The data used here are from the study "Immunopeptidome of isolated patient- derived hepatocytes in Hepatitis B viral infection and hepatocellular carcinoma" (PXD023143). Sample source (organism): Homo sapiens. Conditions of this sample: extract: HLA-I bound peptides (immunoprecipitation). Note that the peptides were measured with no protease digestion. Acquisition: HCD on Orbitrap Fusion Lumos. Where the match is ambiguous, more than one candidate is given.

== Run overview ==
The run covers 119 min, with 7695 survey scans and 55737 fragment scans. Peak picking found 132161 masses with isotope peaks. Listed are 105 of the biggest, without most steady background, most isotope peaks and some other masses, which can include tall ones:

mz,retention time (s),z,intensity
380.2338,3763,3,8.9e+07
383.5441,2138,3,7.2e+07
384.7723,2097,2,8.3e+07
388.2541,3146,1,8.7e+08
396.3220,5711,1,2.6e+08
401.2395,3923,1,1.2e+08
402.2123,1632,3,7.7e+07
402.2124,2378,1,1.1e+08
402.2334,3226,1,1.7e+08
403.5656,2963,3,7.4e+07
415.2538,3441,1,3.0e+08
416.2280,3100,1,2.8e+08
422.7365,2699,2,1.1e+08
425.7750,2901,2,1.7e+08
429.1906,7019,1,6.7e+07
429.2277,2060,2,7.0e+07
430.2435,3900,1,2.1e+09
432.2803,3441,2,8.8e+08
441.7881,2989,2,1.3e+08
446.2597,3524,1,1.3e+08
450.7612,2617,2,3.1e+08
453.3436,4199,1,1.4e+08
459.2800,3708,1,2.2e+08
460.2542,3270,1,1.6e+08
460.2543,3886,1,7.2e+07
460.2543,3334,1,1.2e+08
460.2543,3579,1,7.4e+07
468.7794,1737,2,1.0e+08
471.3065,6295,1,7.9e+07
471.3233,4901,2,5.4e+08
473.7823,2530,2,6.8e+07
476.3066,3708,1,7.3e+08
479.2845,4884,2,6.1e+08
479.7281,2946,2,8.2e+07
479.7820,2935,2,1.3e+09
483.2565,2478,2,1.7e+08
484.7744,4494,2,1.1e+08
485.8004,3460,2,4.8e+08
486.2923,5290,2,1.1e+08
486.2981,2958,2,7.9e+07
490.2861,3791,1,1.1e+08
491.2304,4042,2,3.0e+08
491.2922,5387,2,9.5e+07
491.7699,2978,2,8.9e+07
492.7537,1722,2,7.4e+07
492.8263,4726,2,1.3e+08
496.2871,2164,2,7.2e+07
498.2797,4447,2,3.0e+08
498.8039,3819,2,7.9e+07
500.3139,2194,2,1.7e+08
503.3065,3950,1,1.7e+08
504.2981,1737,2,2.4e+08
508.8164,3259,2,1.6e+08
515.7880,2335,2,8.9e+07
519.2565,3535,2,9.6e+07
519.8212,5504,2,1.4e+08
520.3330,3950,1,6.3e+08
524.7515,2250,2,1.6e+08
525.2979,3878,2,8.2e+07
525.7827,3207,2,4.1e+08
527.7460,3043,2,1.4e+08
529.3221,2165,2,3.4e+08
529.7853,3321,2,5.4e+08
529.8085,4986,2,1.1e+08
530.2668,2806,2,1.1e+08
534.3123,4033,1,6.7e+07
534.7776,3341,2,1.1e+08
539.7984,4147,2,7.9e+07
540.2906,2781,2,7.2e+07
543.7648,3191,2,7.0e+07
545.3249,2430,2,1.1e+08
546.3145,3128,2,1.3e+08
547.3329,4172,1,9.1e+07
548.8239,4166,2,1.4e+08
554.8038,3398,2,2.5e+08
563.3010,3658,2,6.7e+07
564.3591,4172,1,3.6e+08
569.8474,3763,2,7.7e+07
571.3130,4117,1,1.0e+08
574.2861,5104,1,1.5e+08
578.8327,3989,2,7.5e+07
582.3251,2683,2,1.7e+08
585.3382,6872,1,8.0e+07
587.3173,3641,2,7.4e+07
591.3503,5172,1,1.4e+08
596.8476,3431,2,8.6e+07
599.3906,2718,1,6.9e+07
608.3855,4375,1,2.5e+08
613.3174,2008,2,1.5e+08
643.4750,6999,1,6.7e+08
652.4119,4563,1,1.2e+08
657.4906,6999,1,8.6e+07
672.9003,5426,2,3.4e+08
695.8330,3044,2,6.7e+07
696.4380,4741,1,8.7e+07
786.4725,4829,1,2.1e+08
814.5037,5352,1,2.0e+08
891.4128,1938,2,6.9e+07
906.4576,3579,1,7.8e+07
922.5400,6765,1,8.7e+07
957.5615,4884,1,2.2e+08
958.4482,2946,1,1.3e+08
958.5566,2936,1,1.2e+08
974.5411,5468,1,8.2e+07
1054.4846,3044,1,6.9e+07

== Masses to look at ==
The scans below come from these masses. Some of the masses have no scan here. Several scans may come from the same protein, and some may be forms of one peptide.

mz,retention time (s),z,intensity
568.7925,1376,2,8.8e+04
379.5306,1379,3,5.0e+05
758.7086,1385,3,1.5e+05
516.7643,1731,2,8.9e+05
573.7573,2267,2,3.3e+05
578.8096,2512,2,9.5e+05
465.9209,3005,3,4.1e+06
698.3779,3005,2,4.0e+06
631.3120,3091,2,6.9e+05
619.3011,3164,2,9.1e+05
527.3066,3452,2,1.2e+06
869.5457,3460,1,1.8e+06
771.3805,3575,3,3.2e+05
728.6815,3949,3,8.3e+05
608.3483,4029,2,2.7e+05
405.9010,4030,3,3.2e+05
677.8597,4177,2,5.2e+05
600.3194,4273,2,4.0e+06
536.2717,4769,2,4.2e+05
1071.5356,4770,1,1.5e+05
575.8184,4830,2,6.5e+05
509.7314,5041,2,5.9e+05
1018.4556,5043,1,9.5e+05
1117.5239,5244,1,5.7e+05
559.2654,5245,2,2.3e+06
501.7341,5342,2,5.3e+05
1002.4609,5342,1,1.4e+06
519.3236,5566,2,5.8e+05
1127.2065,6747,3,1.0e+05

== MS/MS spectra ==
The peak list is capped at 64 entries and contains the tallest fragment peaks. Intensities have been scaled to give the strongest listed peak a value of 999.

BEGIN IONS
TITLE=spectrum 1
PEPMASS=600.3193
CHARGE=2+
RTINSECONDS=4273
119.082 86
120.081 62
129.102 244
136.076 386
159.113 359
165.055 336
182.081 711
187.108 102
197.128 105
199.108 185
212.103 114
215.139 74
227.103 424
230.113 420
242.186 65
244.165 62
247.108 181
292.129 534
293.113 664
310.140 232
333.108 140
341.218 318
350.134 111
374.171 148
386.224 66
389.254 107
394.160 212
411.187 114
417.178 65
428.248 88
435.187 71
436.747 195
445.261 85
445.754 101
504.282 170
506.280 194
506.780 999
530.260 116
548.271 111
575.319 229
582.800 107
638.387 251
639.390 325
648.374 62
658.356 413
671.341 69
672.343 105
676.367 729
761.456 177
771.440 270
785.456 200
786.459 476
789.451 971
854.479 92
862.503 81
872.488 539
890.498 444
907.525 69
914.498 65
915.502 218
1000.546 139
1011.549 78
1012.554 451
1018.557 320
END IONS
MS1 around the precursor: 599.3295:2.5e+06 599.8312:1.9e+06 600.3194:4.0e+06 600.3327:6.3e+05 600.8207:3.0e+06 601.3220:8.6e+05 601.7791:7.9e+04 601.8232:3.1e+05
Candidates:
#1 KLFDATLTQY (prob. 0.99)
Assigned peaks: 789.451 [b(7)]; 676.367 [b(6)]; 182.081 [y(1)]; 293.113 [y(2)-NH3]; 872.488 [b(8)-H2O]; 292.129 [y(2)-H2O]; 890.498 [b(8)]; 230.113 [internal-TQ]; 658.356 [b(6)-H2O]; 136.076 [imm(Y)]; 1018.557 [b(9)]; 771.440 [b(7)-H2O]; 310.140 [y(2)]; 575.319 [b(5)]; 394.160 [y(3)-NH3]; 436.747 [b(8)-H2O 2+]; 761.456 [a(7)]; 504.282 [b(4)]; 1000.546 [b(9)-H2O]; 411.187 [y(3)]; 212.103 [internal-TQ-H2O]; 389.254 [b(3)]; 197.128 [internal-TL-H2O]; 445.754 [b(8) 2+]; 862.503 [a(8)]; 215.139 [internal-TL]; 435.187 [internal-FDAT]; 386.224 [b(7)-H2O 2+]; 242.186 [b(2)]; 120.081 [imm(F)]; 648.374 [a(6)]
Apparently also in the isolation window: SVPEFPLSPPK, charge 2, m/z 599.33; its peaks: 187.108 [b(2)]; 244.165 [y(2)]; 341.218 [y(3)]; 428.248 [y(4)]; 638.387 [y(6)]; 785.456 [y(7)]; 914.498 [y(8)]; 1011.549 [y(9)]

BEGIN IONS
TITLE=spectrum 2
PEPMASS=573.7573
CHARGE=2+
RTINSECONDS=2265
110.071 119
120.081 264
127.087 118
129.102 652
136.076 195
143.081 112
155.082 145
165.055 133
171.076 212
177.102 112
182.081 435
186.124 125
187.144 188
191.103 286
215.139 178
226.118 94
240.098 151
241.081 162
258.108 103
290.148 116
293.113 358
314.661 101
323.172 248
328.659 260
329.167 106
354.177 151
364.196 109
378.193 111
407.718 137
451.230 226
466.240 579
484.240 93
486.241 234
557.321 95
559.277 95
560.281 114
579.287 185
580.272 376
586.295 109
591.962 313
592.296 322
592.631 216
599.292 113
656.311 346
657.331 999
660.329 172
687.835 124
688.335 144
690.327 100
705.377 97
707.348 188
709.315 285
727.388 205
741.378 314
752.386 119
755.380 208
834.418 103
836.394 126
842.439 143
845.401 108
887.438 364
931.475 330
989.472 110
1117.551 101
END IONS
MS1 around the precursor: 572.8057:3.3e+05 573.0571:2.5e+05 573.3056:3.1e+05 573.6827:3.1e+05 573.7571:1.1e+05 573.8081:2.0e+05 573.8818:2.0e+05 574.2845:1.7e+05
Candidates:
#1 QQPPQQEEY (prob. 0.99)
Assigned peaks: 182.081 [y(1)]; 293.113 [y(2)-H2O]; 451.230 [b(4)]; 136.076 [imm(Y)]; 707.348 [b(6)]; 579.287 [b(5)]; 240.098 [b(2)-NH3]; 354.177 [b(3)]; 836.394 [b(7)]; 690.327 [b(6)-NH3]

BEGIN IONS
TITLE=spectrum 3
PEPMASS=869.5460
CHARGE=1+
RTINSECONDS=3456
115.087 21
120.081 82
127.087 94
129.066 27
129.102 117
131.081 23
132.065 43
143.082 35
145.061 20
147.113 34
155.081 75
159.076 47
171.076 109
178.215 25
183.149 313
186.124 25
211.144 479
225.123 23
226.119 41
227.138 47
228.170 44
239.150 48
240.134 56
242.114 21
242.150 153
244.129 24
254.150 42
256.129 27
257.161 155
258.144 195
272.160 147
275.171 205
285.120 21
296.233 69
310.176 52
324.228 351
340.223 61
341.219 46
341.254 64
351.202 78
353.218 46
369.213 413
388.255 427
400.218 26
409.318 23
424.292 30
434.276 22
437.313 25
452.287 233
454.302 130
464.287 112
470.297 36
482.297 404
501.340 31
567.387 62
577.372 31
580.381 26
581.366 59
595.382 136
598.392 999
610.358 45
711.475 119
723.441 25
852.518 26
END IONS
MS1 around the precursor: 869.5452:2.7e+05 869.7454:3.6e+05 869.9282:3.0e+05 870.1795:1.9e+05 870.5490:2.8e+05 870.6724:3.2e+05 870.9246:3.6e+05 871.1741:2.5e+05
Candidates:
#1 SALPIIQK (prob. 0.99)
Assigned peaks: 598.392 [y(5)]; 211.144 [internal-LP]; 388.255 [y(3)]; 369.213 [b(4)]; 482.297 [b(5)]; 324.228 [internal-LPI]; 183.149 [internal-LP-CO]; 452.287 [internal-PIIQ]; 275.171 [y(2)]; 257.161 [y(2)-H2O]; 242.150 [internal-IQ]; 272.160 [b(3)]; 595.382 [b(6)]; 454.302 [a(5)]; 711.475 [y(6)]; 129.102 [y(1)-H2O]; 464.287 [b(5)-H2O]; 351.202 [b(4)-H2O]; 567.387 [a(6)]; 581.366 [y(5)-NH3]; 159.076 [b(2)]; 341.219 [a(4)]; 147.113 [y(1)]; 501.340 [y(4)]; 577.372 [b(6)-H2O]; 852.518 [precursor-NH3]; 723.441 [b(7)]; 437.313 [internal-LPII]; 131.081 [a(2)]

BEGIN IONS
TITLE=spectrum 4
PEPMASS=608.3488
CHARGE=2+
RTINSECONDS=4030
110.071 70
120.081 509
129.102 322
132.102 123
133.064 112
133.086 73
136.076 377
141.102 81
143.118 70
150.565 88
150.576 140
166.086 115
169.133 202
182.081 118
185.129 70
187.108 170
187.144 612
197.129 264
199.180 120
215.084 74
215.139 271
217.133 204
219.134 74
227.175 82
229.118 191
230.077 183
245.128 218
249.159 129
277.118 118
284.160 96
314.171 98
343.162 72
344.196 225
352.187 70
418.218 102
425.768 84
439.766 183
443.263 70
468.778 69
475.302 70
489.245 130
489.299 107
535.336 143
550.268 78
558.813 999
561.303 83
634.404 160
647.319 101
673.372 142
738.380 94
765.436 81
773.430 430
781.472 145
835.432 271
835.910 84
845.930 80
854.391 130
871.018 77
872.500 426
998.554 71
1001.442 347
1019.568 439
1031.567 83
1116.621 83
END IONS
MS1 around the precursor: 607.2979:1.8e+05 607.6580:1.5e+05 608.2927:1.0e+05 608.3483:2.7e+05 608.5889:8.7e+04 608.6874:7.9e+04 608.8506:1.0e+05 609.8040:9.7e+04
Candidates:
#1 VPFVGKVHIGY (prob. 0.99)
Assigned peaks: 558.813 [y(10) 2+]; 120.081 [imm(F)]; 1019.568 [y(9)]; 773.430 [y(7)]; 872.500 [y(8)]; 136.076 [imm(Y)]; 197.129 [b(2)]; 344.196 [b(3)]; 245.128 [internal-PF]; 217.133 [internal-PF-CO]; 169.133 [a(2)]; 489.245 [y(4)]; 182.081 [y(1)]; 489.299 [b(9) 2+]; 1116.621 [y(10)]; 352.187 [y(3)]; 110.071 [imm(H)]; 443.263 [b(4)]

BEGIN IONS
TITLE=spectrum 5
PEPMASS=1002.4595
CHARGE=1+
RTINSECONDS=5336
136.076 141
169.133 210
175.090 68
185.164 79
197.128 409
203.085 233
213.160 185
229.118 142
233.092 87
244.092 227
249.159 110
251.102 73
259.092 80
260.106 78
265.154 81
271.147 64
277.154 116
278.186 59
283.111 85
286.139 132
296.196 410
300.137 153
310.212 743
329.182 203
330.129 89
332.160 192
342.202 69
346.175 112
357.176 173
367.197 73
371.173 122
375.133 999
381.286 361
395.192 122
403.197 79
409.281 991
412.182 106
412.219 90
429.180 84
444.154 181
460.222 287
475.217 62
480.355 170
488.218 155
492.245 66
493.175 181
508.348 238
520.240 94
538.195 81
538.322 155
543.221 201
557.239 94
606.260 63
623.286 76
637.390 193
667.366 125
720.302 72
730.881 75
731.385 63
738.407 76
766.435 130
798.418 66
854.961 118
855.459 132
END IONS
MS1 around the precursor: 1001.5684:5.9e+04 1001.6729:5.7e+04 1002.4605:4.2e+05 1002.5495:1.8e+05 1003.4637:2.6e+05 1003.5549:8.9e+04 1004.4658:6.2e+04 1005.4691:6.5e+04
Candidates:
#1 MAGDIYSVF (prob. 0.99)
Assigned peaks: 375.133 [b(4)]; 460.222 [a(5)]; 203.085 [b(2)]; 488.218 [b(5)]; 136.076 [imm(Y)]; 265.154 [y(2)]; 260.106 [b(3)]; 720.302 [b(7)-H2O]; 175.090 [a(2)]

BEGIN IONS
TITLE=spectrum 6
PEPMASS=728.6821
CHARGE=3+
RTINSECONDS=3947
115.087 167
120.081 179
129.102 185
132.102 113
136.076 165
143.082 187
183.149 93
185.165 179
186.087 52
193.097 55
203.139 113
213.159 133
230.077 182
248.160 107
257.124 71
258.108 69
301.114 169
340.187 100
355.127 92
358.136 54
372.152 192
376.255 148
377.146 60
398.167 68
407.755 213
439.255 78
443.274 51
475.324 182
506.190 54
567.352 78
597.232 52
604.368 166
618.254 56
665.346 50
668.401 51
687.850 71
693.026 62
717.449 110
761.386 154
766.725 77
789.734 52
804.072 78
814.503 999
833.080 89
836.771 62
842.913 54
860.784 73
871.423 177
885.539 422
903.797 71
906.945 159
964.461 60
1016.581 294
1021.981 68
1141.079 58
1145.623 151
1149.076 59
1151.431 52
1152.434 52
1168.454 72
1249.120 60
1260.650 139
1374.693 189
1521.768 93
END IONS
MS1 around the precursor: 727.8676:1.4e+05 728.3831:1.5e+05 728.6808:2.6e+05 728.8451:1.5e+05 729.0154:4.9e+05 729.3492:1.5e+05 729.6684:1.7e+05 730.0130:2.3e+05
Candidates:
#1 AANDAGYFNDEMAPIEVKTK (prob. 0.99)
Assigned peaks: 814.503 [y(7)]; 885.539 [y(8)]; 1016.581 [y(9)]; 407.755 [y(7) 2+]; 372.152 [b(4)]; 1374.693 [y(12)]; 143.082 [b(2)]; 129.102 [y(1)-H2O]; 230.077 [internal-ND]; 475.324 [y(4)]; 120.081 [imm(F)]; 871.423 [y(15) 2+]; 301.114 [internal-AND]; 115.087 [a(2)]; 604.368 [y(5)]; 136.076 [imm(Y)]; 906.945 [y(16) 2+]; 761.386 [y(13) 2+]; 1145.623 [y(10)]; 376.255 [y(3)]; 1260.650 [y(11)]; 717.449 [y(6)]; 248.160 [y(2)]; 340.187 [internal-PIE]; 1521.768 [y(13)]; 355.127 [b(4)-NH3]; 567.352 [internal-PIEVK]; 439.255 [internal-PIEV]; 1168.454 [b(11)]; 687.850 [y(12) 2+]; 257.124 [b(3)]; 964.461 [y(17) 2+]; 377.146 [internal-FND]; 506.190 [internal-FNDE]; 358.136 [internal-NDAG]; 842.913 [y(14) 2+]; 186.087 [internal-AN]; 1152.434 [b(11)-NH3 isotope]; 1151.431 [b(11)-NH3]; 668.401 [internal-PIEVKT]; 443.274 [y(8) 2+]

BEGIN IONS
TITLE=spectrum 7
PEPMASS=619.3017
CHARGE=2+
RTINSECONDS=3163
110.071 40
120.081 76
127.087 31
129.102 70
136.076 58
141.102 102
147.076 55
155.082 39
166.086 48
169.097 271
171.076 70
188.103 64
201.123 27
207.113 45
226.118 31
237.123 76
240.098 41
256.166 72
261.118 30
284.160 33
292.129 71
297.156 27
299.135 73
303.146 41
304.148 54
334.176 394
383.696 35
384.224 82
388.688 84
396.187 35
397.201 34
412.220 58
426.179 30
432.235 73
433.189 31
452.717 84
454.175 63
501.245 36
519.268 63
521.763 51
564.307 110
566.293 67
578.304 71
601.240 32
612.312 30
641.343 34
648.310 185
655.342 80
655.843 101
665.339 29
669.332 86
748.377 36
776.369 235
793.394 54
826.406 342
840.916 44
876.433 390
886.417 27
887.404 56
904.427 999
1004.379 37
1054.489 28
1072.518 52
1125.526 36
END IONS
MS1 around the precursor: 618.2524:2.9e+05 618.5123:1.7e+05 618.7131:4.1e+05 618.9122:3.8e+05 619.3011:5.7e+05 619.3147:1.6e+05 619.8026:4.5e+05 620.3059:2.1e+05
Candidates:
#1 RQFSEQQPAF (prob. 0.99)
Assigned peaks: 904.427 [b(7)]; 334.176 [y(3)]; 876.433 [a(7)]; 169.097 [internal-PA]; 776.369 [b(6)]; 648.310 [b(5)]; 141.102 [internal-PA-CO]; 388.688 [b(6) 2+]; 452.717 [b(7) 2+]; 120.081 [imm(F)]; 237.123 [y(2)]; 432.235 [b(3)]; 519.268 [b(4)]; 887.404 [b(7)-NH3]; 1072.518 [b(9)]; 166.086 [y(1)]; 501.245 [b(8) 2+]; 748.377 [a(6)]; 226.118 [internal-QP]; 886.417 [b(7)-H2O]; 297.156 [internal-QPA]

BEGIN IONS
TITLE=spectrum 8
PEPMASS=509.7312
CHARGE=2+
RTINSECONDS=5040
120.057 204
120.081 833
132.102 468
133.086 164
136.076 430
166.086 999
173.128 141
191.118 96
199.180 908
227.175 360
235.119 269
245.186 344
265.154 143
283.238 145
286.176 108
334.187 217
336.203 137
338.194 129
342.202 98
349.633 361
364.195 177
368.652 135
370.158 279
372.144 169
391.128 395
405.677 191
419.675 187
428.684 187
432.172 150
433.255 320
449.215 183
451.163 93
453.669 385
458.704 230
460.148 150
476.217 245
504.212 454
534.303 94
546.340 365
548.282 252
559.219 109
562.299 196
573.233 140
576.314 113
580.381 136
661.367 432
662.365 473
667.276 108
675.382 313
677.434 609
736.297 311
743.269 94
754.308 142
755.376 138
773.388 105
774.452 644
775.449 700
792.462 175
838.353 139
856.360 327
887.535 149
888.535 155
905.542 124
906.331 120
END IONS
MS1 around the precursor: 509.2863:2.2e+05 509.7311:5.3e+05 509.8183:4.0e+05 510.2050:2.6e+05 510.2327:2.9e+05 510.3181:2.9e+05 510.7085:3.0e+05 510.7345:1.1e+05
Compared with scan 5, the neutral mass is about 16.00 Da heavier. Recurring here: scan 5's y(2). Moved by the same mass: scan 5's b(4) to 391.128, b(5) to 504.212.
Candidates:
#1 M(ox)AGDIYSVF (prob. 0.99)
Assigned peaks: 166.086 [y(1)]; 120.081 [imm(F)]; 504.212 [b(5)]; 136.076 [imm(Y)]; 391.128 [b(4)]; 736.297 [b(7)-H2O]; 476.217 [a(5)]; 265.154 [y(2)]; 754.308 [b(7)]; 667.276 [b(6)]
Apparently also in the isolation window: ILDPHVVLL, charge 2, m/z 509.82; its peaks: 132.102 [y(1)]; 227.175 [b(2)]; 245.186 [y(2)]; 342.202 [b(3)]; 576.314 [b(5)]; 580.381 [y(5)]; 675.382 [b(6)]; 677.434 [y(6)]; 774.452 [b(7)]; 792.462 [y(7)]; 887.535 [b(8)]; 905.542 [y(8)]

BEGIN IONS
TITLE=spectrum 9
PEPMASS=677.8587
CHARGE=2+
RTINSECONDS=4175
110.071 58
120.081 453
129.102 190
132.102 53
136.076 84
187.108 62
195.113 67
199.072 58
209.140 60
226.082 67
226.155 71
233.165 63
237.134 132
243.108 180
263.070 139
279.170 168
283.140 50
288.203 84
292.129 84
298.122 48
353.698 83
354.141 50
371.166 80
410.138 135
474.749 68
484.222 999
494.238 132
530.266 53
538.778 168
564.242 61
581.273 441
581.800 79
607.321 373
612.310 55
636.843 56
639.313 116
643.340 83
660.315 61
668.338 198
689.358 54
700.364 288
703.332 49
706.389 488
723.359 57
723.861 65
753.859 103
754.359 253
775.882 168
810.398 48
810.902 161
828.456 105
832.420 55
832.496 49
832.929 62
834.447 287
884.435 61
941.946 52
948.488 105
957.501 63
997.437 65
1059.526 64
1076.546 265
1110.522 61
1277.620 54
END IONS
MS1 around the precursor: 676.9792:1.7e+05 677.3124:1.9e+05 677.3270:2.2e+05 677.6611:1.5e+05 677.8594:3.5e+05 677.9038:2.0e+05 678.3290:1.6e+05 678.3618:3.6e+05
Candidates:
#1 HVEQLVQNQFI (prob. 0.99)
Assigned peaks: 706.389 [b(6)]; 120.081 [imm(F)]; 607.321 [b(5)]; 834.447 [b(7)]; 1076.546 [b(9)]; 279.170 [y(2)]; 538.778 [b(9) 2+]; 494.238 [b(4)]; 237.134 [b(2)]; 948.488 [b(8)]; 353.698 [b(6) 2+]; 371.166 [internal-QNQ]; 474.749 [b(8) 2+]; 1059.526 [b(9)-NH3]; 209.140 [a(2)]; 110.071 [imm(H)]; 612.310 [b(10) 2+]; 689.358 [b(6)-NH3]; 132.102 [y(1)]; 530.266 [b(9)-NH3 2+]

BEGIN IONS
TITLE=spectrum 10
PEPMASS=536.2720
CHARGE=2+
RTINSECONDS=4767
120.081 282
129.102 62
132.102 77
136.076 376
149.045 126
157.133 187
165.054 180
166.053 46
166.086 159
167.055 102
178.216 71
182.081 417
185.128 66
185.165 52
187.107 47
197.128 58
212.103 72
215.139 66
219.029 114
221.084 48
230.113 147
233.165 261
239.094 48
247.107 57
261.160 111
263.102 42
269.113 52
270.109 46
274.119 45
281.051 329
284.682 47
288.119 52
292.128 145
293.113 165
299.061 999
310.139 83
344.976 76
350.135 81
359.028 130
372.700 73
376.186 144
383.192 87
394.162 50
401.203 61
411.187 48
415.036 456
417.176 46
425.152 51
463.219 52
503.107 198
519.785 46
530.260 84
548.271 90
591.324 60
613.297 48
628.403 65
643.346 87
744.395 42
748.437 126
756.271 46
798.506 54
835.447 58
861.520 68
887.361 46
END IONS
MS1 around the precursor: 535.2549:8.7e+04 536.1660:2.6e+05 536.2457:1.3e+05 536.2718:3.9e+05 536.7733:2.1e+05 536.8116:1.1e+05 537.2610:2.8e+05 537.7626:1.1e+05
Against scan 1, the neutral mass is about 128.09 Da lighter. Recurring here: scan 1's y(1), y(2) and y(3). Shifted by that mass: that scan's b(3) to 261.160 (b(2) here), b(4) to 376.186 (b(3) here), b(6) to 548.271 (b(5) here).
Candidates:
#1 LFDATLTQY (prob. 0.99)
Assigned peaks: 182.081 [y(1)]; 136.076 [imm(Y)]; 120.081 [imm(F)]; 233.165 [a(2)]; 293.113 [y(2)-NH3]; 292.128 [y(2)-H2O]; 376.186 [b(3)]; 261.160 [b(2)]; 548.271 [b(5)]; 643.346 [b(6)-H2O]; 530.260 [b(5)-H2O]; 310.139 [y(2)]; 401.203 [internal-DATL]; 288.119 [internal-DAT]; 394.162 [y(3)-NH3]; 411.187 [y(3)]; 270.109 [internal-DAT-H2O]; 744.395 [b(7)-H2O]

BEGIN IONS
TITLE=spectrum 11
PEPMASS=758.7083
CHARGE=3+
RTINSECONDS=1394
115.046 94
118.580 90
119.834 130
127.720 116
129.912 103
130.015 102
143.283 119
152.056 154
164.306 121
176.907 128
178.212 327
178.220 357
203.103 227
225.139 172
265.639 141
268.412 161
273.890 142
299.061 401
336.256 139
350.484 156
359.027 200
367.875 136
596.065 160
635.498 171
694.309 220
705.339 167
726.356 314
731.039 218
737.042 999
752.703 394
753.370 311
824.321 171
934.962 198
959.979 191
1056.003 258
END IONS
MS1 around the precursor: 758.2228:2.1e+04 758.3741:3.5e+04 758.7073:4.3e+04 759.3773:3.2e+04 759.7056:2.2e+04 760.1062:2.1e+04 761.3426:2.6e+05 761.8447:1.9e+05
Candidates: unknown

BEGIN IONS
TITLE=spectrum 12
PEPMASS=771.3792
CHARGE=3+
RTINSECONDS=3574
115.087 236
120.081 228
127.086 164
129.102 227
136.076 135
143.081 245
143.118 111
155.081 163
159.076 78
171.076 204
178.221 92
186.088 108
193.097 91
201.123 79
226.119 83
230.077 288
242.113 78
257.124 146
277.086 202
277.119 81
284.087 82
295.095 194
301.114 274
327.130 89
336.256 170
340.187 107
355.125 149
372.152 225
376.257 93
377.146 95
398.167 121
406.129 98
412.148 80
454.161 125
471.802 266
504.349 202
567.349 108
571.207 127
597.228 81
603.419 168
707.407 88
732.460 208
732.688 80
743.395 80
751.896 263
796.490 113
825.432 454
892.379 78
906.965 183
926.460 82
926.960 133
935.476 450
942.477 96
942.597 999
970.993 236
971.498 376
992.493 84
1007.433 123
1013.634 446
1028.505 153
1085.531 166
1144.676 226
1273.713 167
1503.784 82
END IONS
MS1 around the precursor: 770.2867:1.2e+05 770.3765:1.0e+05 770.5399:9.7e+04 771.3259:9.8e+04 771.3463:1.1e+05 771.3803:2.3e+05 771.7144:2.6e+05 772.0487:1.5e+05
Compared with scan 6, this peptide measures about 128.09 Da heavier. Shared peaks include that scan's b(2), b(3) and b(4). Shifted by that mass: that scan's y(2) to 376.257 (y(3) here), y(3) to 504.349 (y(4) here), y(4) to 603.419 (y(5) here), y(5) to 732.460 (y(6) here), y(7) to 942.597 (y(8) here).
Candidates:
#1 AANDAGYFNDEMAPIEVKTKK (prob. 0.99)
Assigned peaks: 942.597 [y(8)]; 825.432 [y(14) 2+]; 935.476 [y(16) 2+]; 1013.634 [y(9)]; 971.498 [y(17) 2+ isotope]; 230.077 [internal-ND]; 301.114 [internal-AND]; 471.802 [y(8) 2+]; 751.896 [y(13) 2+]; 143.081 [b(2)]; 970.993 [y(17) 2+]; 115.087 [a(2)]; 120.081 [imm(F)]; 129.102 [y(1)-H2O]; 1144.676 [y(10)]; 372.152 [b(4)]; 732.460 [y(6)]; 504.349 [y(4)]; 906.965 [y(15) 2+]; 603.419 [y(5)]; 1273.713 [y(11)]; 1085.531 [y(19) 2+]; 1028.505 [y(18) 2+]; 355.125 [b(4)-NH3]; 257.124 [b(3)]; 136.076 [imm(Y)]; 926.960 [y(16)-NH3 2+]; 567.349 [internal-PIEVK]; 186.088 [internal-AN]; 340.187 [internal-PIE]; 377.146 [internal-FND]; 376.257 [y(3)]; 926.460 [y(16)-H2O 2+]

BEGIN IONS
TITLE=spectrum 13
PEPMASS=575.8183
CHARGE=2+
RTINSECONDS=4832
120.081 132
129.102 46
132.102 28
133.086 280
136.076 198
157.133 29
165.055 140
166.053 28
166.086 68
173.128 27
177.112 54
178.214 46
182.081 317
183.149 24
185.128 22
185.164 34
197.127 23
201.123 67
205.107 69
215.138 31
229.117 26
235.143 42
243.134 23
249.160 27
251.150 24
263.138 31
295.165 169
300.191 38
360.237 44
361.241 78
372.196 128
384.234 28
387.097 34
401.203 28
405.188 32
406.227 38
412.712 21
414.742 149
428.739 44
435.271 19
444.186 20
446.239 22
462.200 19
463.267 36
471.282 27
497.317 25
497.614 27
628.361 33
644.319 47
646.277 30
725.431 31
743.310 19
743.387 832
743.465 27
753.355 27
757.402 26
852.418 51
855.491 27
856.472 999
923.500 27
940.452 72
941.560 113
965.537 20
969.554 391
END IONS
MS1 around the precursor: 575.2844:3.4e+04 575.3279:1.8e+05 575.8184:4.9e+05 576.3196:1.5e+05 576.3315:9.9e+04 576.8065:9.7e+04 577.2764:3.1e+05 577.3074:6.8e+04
Candidates:
#1 VQRLMDILY (prob. 0.99)
Assigned peaks: 856.472 [b(7)]; 743.387 [b(6)]; 969.554 [b(8)]; 182.081 [y(1)]; 136.076 [imm(Y)]; 295.165 [y(2)]; 372.196 [b(6) 2+]; 941.560 [a(8)]; 201.123 [internal-DI-CO]; 428.739 [b(7) 2+]; 628.361 [b(5)]; 384.234 [b(3)]; 923.500 [y(7)]; 249.160 [b(4) 2+]; 229.117 [internal-DI]; 497.317 [b(4)]

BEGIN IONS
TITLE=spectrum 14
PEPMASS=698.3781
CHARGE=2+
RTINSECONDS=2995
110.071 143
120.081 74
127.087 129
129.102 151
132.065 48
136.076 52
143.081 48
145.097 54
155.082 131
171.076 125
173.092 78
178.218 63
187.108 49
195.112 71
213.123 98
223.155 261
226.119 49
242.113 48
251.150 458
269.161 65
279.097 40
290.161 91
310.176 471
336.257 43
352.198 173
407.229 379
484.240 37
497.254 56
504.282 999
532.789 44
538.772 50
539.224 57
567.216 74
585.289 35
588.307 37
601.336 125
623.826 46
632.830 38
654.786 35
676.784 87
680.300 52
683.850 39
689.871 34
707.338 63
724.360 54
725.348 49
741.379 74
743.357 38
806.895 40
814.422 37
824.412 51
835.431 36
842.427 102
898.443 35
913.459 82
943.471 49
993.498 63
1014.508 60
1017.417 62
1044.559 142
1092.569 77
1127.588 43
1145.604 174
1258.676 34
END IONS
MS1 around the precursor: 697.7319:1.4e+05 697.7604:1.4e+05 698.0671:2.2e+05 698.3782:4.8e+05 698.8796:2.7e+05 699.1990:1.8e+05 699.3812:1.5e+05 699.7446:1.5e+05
Candidates:
#1 HLTPEEKSAVTAL (prob. 0.99)
Assigned peaks: 251.150 [b(2)]; 223.155 [a(2)]; 1145.604 [y(11)]; 352.198 [b(3)]; 110.071 [imm(H)]; 1044.559 [y(10)]; 1092.569 [b(10)]; 707.338 [b(6)]; 993.498 [b(9)]; 497.254 [b(9) 2+]; 623.826 [b(12)-H2O 2+]; 1127.588 [y(11)-H2O]; 632.830 [b(12) 2+]; 484.240 [internal-PEEK]; 588.307 [b(11)-H2O 2+]; 835.431 [b(7)]

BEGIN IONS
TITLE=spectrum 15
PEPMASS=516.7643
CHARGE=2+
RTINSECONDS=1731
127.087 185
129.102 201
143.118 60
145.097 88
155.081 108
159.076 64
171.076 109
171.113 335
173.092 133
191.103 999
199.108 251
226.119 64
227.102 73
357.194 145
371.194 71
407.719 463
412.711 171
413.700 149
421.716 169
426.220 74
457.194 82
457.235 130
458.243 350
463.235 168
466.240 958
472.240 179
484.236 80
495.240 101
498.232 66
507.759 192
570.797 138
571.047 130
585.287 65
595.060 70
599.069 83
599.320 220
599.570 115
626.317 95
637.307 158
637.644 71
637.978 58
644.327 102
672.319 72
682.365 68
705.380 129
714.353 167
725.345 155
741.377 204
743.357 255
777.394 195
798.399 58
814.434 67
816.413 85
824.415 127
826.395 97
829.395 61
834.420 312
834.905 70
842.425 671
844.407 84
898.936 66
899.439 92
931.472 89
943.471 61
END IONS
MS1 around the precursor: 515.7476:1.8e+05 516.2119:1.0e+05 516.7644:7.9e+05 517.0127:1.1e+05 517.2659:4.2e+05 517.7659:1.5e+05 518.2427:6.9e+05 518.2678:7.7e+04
Candidates:
#1 TPEEKSAVTA (prob. 0.99)
Assigned peaks: 191.103 [y(2)]; 466.240 [y(9) 2+]; 842.425 [b(8)]; 171.113 [a(2)]; 834.420 [y(8)]; 743.357 [b(7)]; 199.108 [b(2)]; 507.759 [precursor-H2O 2+]; 472.240 [b(9) 2+]; 412.711 [b(8)-H2O 2+]; 421.716 [b(8) 2+]; 463.235 [b(9)-H2O 2+]; 725.345 [b(7)-H2O]; 173.092 [y(2)-H2O]; 457.235 [y(9)-H2O 2+]; 705.380 [y(7)]; 824.415 [b(8)-H2O]; 644.327 [a(6)]; 931.472 [y(9)]; 816.413 [y(8)-H2O]; 457.194 [b(4)]; 227.102 [internal-PE]; 672.319 [b(6)]; 814.434 [a(8)]; 585.287 [b(5)]; 159.076 [internal-SA]; 943.471 [b(9)]

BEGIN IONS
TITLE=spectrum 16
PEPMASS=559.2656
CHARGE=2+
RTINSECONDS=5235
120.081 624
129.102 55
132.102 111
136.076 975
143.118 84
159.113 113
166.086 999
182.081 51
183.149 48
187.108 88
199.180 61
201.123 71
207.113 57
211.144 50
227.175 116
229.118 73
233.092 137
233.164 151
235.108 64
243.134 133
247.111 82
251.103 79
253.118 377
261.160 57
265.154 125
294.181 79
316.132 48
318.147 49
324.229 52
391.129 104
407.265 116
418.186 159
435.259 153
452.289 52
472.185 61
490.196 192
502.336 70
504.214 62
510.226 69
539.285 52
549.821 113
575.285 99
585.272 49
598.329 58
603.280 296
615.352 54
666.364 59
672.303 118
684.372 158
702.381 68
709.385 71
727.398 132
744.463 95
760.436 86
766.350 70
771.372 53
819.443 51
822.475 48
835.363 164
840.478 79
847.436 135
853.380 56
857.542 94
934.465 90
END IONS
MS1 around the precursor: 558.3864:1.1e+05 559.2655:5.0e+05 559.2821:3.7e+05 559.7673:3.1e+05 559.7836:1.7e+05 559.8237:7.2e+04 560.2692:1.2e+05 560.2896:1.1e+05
Against scan 8, this peptide measures about 99.07 Da heavier. Shared peaks include scan 8's y(1) and y(2). Moved by the same mass: scan 8's b(4) to 490.196 (b(5) here), b(5) to 603.280 (b(6) here), b(6) to 766.350 (b(7) here), b(7) to 853.380 (b(8) here).
Candidates:
#1 VM(ox)AGDIYSVF (prob. 0.99)
Assigned peaks: 166.086 [y(1)]; 136.076 [imm(Y)]; 120.081 [imm(F)]; 603.280 [b(6)]; 490.196 [b(5)]; 835.363 [b(8)-H2O]; 233.092 [internal-YS-H2O]; 265.154 [y(2)]; 159.113 [internal-SV-CO]; 391.129 [internal-M(ox)AGD]; 575.285 [a(6)]; 187.108 [internal-SV]; 247.111 [b(2)]; 251.103 [internal-YS]; 229.118 [internal-DI]; 201.123 [internal-DI-CO]; 766.350 [b(7)]; 472.185 [b(5)-H2O]; 853.380 [b(8)]; 539.285 [b(6)-CH4SO]; 318.147 [b(3)]; 585.272 [b(6)-H2O]

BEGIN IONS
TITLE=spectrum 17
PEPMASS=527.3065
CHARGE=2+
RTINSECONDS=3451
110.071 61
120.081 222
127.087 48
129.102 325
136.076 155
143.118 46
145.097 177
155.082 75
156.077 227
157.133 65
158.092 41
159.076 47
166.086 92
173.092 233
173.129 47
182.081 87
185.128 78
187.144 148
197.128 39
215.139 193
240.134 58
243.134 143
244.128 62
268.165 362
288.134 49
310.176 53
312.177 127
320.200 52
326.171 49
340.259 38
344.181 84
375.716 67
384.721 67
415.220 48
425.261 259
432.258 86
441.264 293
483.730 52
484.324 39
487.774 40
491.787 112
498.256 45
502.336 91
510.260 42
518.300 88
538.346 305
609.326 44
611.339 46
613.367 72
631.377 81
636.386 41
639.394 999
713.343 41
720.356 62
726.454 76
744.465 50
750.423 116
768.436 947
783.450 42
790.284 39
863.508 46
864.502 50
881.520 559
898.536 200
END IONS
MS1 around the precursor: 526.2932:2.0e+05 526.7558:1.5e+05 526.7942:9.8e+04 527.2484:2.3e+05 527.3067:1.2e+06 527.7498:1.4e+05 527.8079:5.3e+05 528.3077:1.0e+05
Candidates:
#1 ATLETILRH (prob. 0.99)
Assigned peaks: 639.394 [y(5)]; 768.436 [y(6)]; 881.520 [y(7)]; 268.165 [b(3)-H2O]; 538.346 [y(4)]; 441.264 [y(7) 2+]; 425.261 [y(3)]; 173.092 [b(2)]; 156.077 [y(1)]; 898.536 [b(8)]; 215.139 [internal-TL]; 145.097 [a(2)]; 187.144 [internal-TL-CO]; 243.134 [internal-LE]; 312.177 [y(2)]; 750.423 [y(6)-H2O]; 491.787 [y(8) 2+]; 518.300 [precursor-H2O 2+]; 432.258 [y(7)-H2O 2+]; 344.181 [internal-TLE]; 155.082 [b(2)-H2O]; 384.721 [y(6) 2+]; 375.716 [y(6)-H2O 2+]; 110.071 [imm(H)]; 320.200 [y(5) 2+]; 864.502 [y(7)-NH3]; 326.171 [internal-TLE-H2O]; 415.220 [b(4)]; 611.339 [b(6)-H2O]; 863.508 [y(7)-H2O]; 498.256 [b(5)-H2O]; 197.128 [internal-TL-H2O]; 484.324 [internal-TILR]

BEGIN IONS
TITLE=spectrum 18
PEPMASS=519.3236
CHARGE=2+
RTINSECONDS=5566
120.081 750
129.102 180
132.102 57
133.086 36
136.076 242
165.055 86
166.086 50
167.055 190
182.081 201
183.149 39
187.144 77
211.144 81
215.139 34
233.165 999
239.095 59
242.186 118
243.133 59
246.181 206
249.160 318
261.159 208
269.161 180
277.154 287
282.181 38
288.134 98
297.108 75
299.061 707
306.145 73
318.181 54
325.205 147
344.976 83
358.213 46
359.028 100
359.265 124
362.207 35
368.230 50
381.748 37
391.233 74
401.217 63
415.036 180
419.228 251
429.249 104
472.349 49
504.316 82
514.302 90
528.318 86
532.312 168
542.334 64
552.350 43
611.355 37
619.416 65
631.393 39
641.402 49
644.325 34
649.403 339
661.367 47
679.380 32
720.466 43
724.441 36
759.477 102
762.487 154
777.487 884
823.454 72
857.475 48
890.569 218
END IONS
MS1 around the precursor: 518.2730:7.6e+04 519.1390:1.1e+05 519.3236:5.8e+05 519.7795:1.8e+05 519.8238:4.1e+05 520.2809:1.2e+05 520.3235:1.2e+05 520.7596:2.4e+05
Candidates:
#1 FLGTFILKV (prob. 0.99)
Assigned peaks: 233.165 [a(2)]; 777.487 [y(7)]; 120.081 [imm(F)]; 419.228 [b(4)]; 890.569 [y(8)]; 261.159 [b(2)]; 246.181 [y(2)]; 359.265 [y(3)]; 242.186 [internal-LK]; 759.477 [y(7)-H2O]; 288.134 [internal-GTF-H2O]; 391.233 [a(4)]; 306.145 [internal-GTF]; 619.416 [y(5)]; 401.217 [b(4)-H2O]; 318.181 [b(3)]; 472.349 [y(4)]; 661.367 [b(6)-H2O]; 720.466 [y(6)]; 362.207 [internal-TFI]; 679.380 [b(6)]
Apparently also in the isolation window: YLLPAIVHI, charge 2, m/z 519.82; its peaks: 132.102 [y(1)]; 269.161 [y(2)]; 277.154 [b(2)]; 368.230 [y(3)]; 552.350 [y(5)]; 649.403 [y(6)]; 762.487 [y(7)]

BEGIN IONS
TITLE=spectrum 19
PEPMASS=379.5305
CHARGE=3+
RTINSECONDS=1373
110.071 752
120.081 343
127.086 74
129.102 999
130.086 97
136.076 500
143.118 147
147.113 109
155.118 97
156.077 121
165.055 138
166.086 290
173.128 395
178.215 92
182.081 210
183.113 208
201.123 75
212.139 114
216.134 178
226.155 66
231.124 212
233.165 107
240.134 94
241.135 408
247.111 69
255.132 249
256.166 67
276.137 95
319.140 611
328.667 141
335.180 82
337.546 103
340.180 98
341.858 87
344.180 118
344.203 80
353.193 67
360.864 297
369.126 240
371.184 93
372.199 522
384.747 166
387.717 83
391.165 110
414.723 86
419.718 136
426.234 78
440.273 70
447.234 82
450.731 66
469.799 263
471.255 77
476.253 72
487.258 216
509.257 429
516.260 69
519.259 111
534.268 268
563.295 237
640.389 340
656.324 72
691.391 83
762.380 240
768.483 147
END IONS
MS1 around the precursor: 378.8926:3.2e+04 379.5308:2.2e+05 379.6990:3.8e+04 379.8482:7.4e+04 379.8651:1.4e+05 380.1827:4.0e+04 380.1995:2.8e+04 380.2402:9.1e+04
Candidates:
#1 VM(ox)KDISKHY (prob. 0.99)
Assigned peaks: 110.071 [imm(H)]; 319.140 [y(2)]; 136.076 [imm(Y)]; 534.268 [y(4)]; 762.380 [y(6)]; 487.258 [y(8)-CH4SO 2+]; 182.081 [y(1)]; 183.113 [b(2)-CH4SO]; 519.259 [y(8) 2+]; 391.165 [internal-M(ox)KD]; 447.234 [y(3)]; 335.180 [internal-SKH-H2O]; 426.234 [b(4)-CH4SO]; 516.260 [y(4)-H2O]; 247.111 [b(2)]; 353.193 [internal-SKH]

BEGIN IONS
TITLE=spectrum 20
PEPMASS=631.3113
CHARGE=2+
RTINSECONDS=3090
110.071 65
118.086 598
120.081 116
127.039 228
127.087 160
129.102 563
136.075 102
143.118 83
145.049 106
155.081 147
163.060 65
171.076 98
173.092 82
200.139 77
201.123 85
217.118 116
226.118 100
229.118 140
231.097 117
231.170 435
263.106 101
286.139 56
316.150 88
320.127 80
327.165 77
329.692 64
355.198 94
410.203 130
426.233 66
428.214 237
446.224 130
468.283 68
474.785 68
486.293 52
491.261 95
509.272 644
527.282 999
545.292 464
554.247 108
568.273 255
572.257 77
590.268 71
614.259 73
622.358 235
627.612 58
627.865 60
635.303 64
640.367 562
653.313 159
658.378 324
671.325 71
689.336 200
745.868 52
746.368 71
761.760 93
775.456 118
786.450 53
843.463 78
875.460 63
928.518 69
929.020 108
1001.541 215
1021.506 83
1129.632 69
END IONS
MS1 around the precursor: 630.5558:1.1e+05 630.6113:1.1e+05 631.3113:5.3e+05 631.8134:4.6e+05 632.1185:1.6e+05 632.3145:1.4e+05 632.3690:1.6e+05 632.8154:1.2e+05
Candidates: none found

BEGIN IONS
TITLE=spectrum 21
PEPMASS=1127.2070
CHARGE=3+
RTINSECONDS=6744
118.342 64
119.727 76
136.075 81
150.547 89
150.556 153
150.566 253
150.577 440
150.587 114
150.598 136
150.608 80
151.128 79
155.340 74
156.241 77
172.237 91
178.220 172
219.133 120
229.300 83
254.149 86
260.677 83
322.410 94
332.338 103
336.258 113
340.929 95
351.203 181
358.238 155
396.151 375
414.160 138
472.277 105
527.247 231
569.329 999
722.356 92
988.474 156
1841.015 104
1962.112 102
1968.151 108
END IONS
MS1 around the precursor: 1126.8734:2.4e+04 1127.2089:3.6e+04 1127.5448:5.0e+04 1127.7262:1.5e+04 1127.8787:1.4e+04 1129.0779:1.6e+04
Candidates: unassigned

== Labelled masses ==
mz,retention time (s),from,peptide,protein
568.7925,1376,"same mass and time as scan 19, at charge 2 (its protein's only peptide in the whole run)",VM(ox)KDISKHY,PPP1R21 (rests on one peptide)
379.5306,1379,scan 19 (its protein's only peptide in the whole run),VM(ox)KDISKHY,PPP1R21 (rests on one peptide)
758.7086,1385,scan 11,unknown,-
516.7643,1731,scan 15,TPEEKSAVTA,HBB (or a close relative)
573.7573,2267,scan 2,QQPPQQEEY,MAPRE2
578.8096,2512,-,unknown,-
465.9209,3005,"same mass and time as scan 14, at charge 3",HLTPEEKSAVTAL,HBB (or a close relative)
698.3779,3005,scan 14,HLTPEEKSAVTAL,HBB (or a close relative)
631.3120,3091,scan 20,unknown,-
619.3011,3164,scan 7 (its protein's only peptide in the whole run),RQFSEQQPAF,LRRC8C (rests on one peptide)
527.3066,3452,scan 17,ATLETILRH,ZBTB40
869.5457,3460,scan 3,SALPIIQK,PLIN2
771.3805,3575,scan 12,AANDAGYFNDEMAPIEVKTKK,ACAA2
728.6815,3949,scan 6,AANDAGYFNDEMAPIEVKTK,ACAA2
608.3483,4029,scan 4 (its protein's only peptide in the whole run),VPFVGKVHIGY,GCH1 (rests on one peptide)
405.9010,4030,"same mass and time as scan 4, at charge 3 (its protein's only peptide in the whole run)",VPFVGKVHIGY,GCH1 (rests on one peptide)
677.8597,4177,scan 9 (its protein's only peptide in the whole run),HVEQLVQNQFI,THNSL1 (rests on one peptide)
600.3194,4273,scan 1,KLFDATLTQY,TTC38
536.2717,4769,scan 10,LFDATLTQY,TTC38
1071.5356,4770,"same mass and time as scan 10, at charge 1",LFDATLTQY,TTC38
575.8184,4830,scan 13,VQRLMDILY,MAPRE2
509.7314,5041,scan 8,M(ox)AGDIYSVF,PLIN2
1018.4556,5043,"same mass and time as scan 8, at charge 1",M(ox)AGDIYSVF,PLIN2
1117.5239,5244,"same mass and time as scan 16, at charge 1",VM(ox)AGDIYSVF,PLIN2
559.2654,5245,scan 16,VM(ox)AGDIYSVF,PLIN2
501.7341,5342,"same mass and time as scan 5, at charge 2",MAGDIYSVF,PLIN2
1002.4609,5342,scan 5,MAGDIYSVF,PLIN2
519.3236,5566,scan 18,FLGTFILKV,DPAGT1
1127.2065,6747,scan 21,unknown,-

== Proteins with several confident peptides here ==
- Scans 1 and 10: 2 peptides of Tetratricopeptide repeat protein 38 (TTC38, Q5R3I4). These scans cover residues 29-38 of its 469 residues.
- Scans 2 and 13: 2 peptides of Microtubule-associated protein RP/EB family member 2 (MAPRE2, Q15555). These scans cover residues 290-298 and 319-327 of its 327 residues.
- Scans 3, 5, 8 and 16: 3 peptides of Perilipin-2 (PLIN2, Q99541). These scans cover residues 64-71 and 348-357 of its 437 residues.
- Scans 6 and 12: 2 peptides of 3-ketoacyl-CoA thiolase, mitochondrial (ACAA2, P42765). These scans cover residues 192-212 of its 397 residues.
- Scans 14 and 15: 2 peptides of Hemoglobin subunit beta (HBB, P68871). These scans cover residues 3-15 of its 147 residues.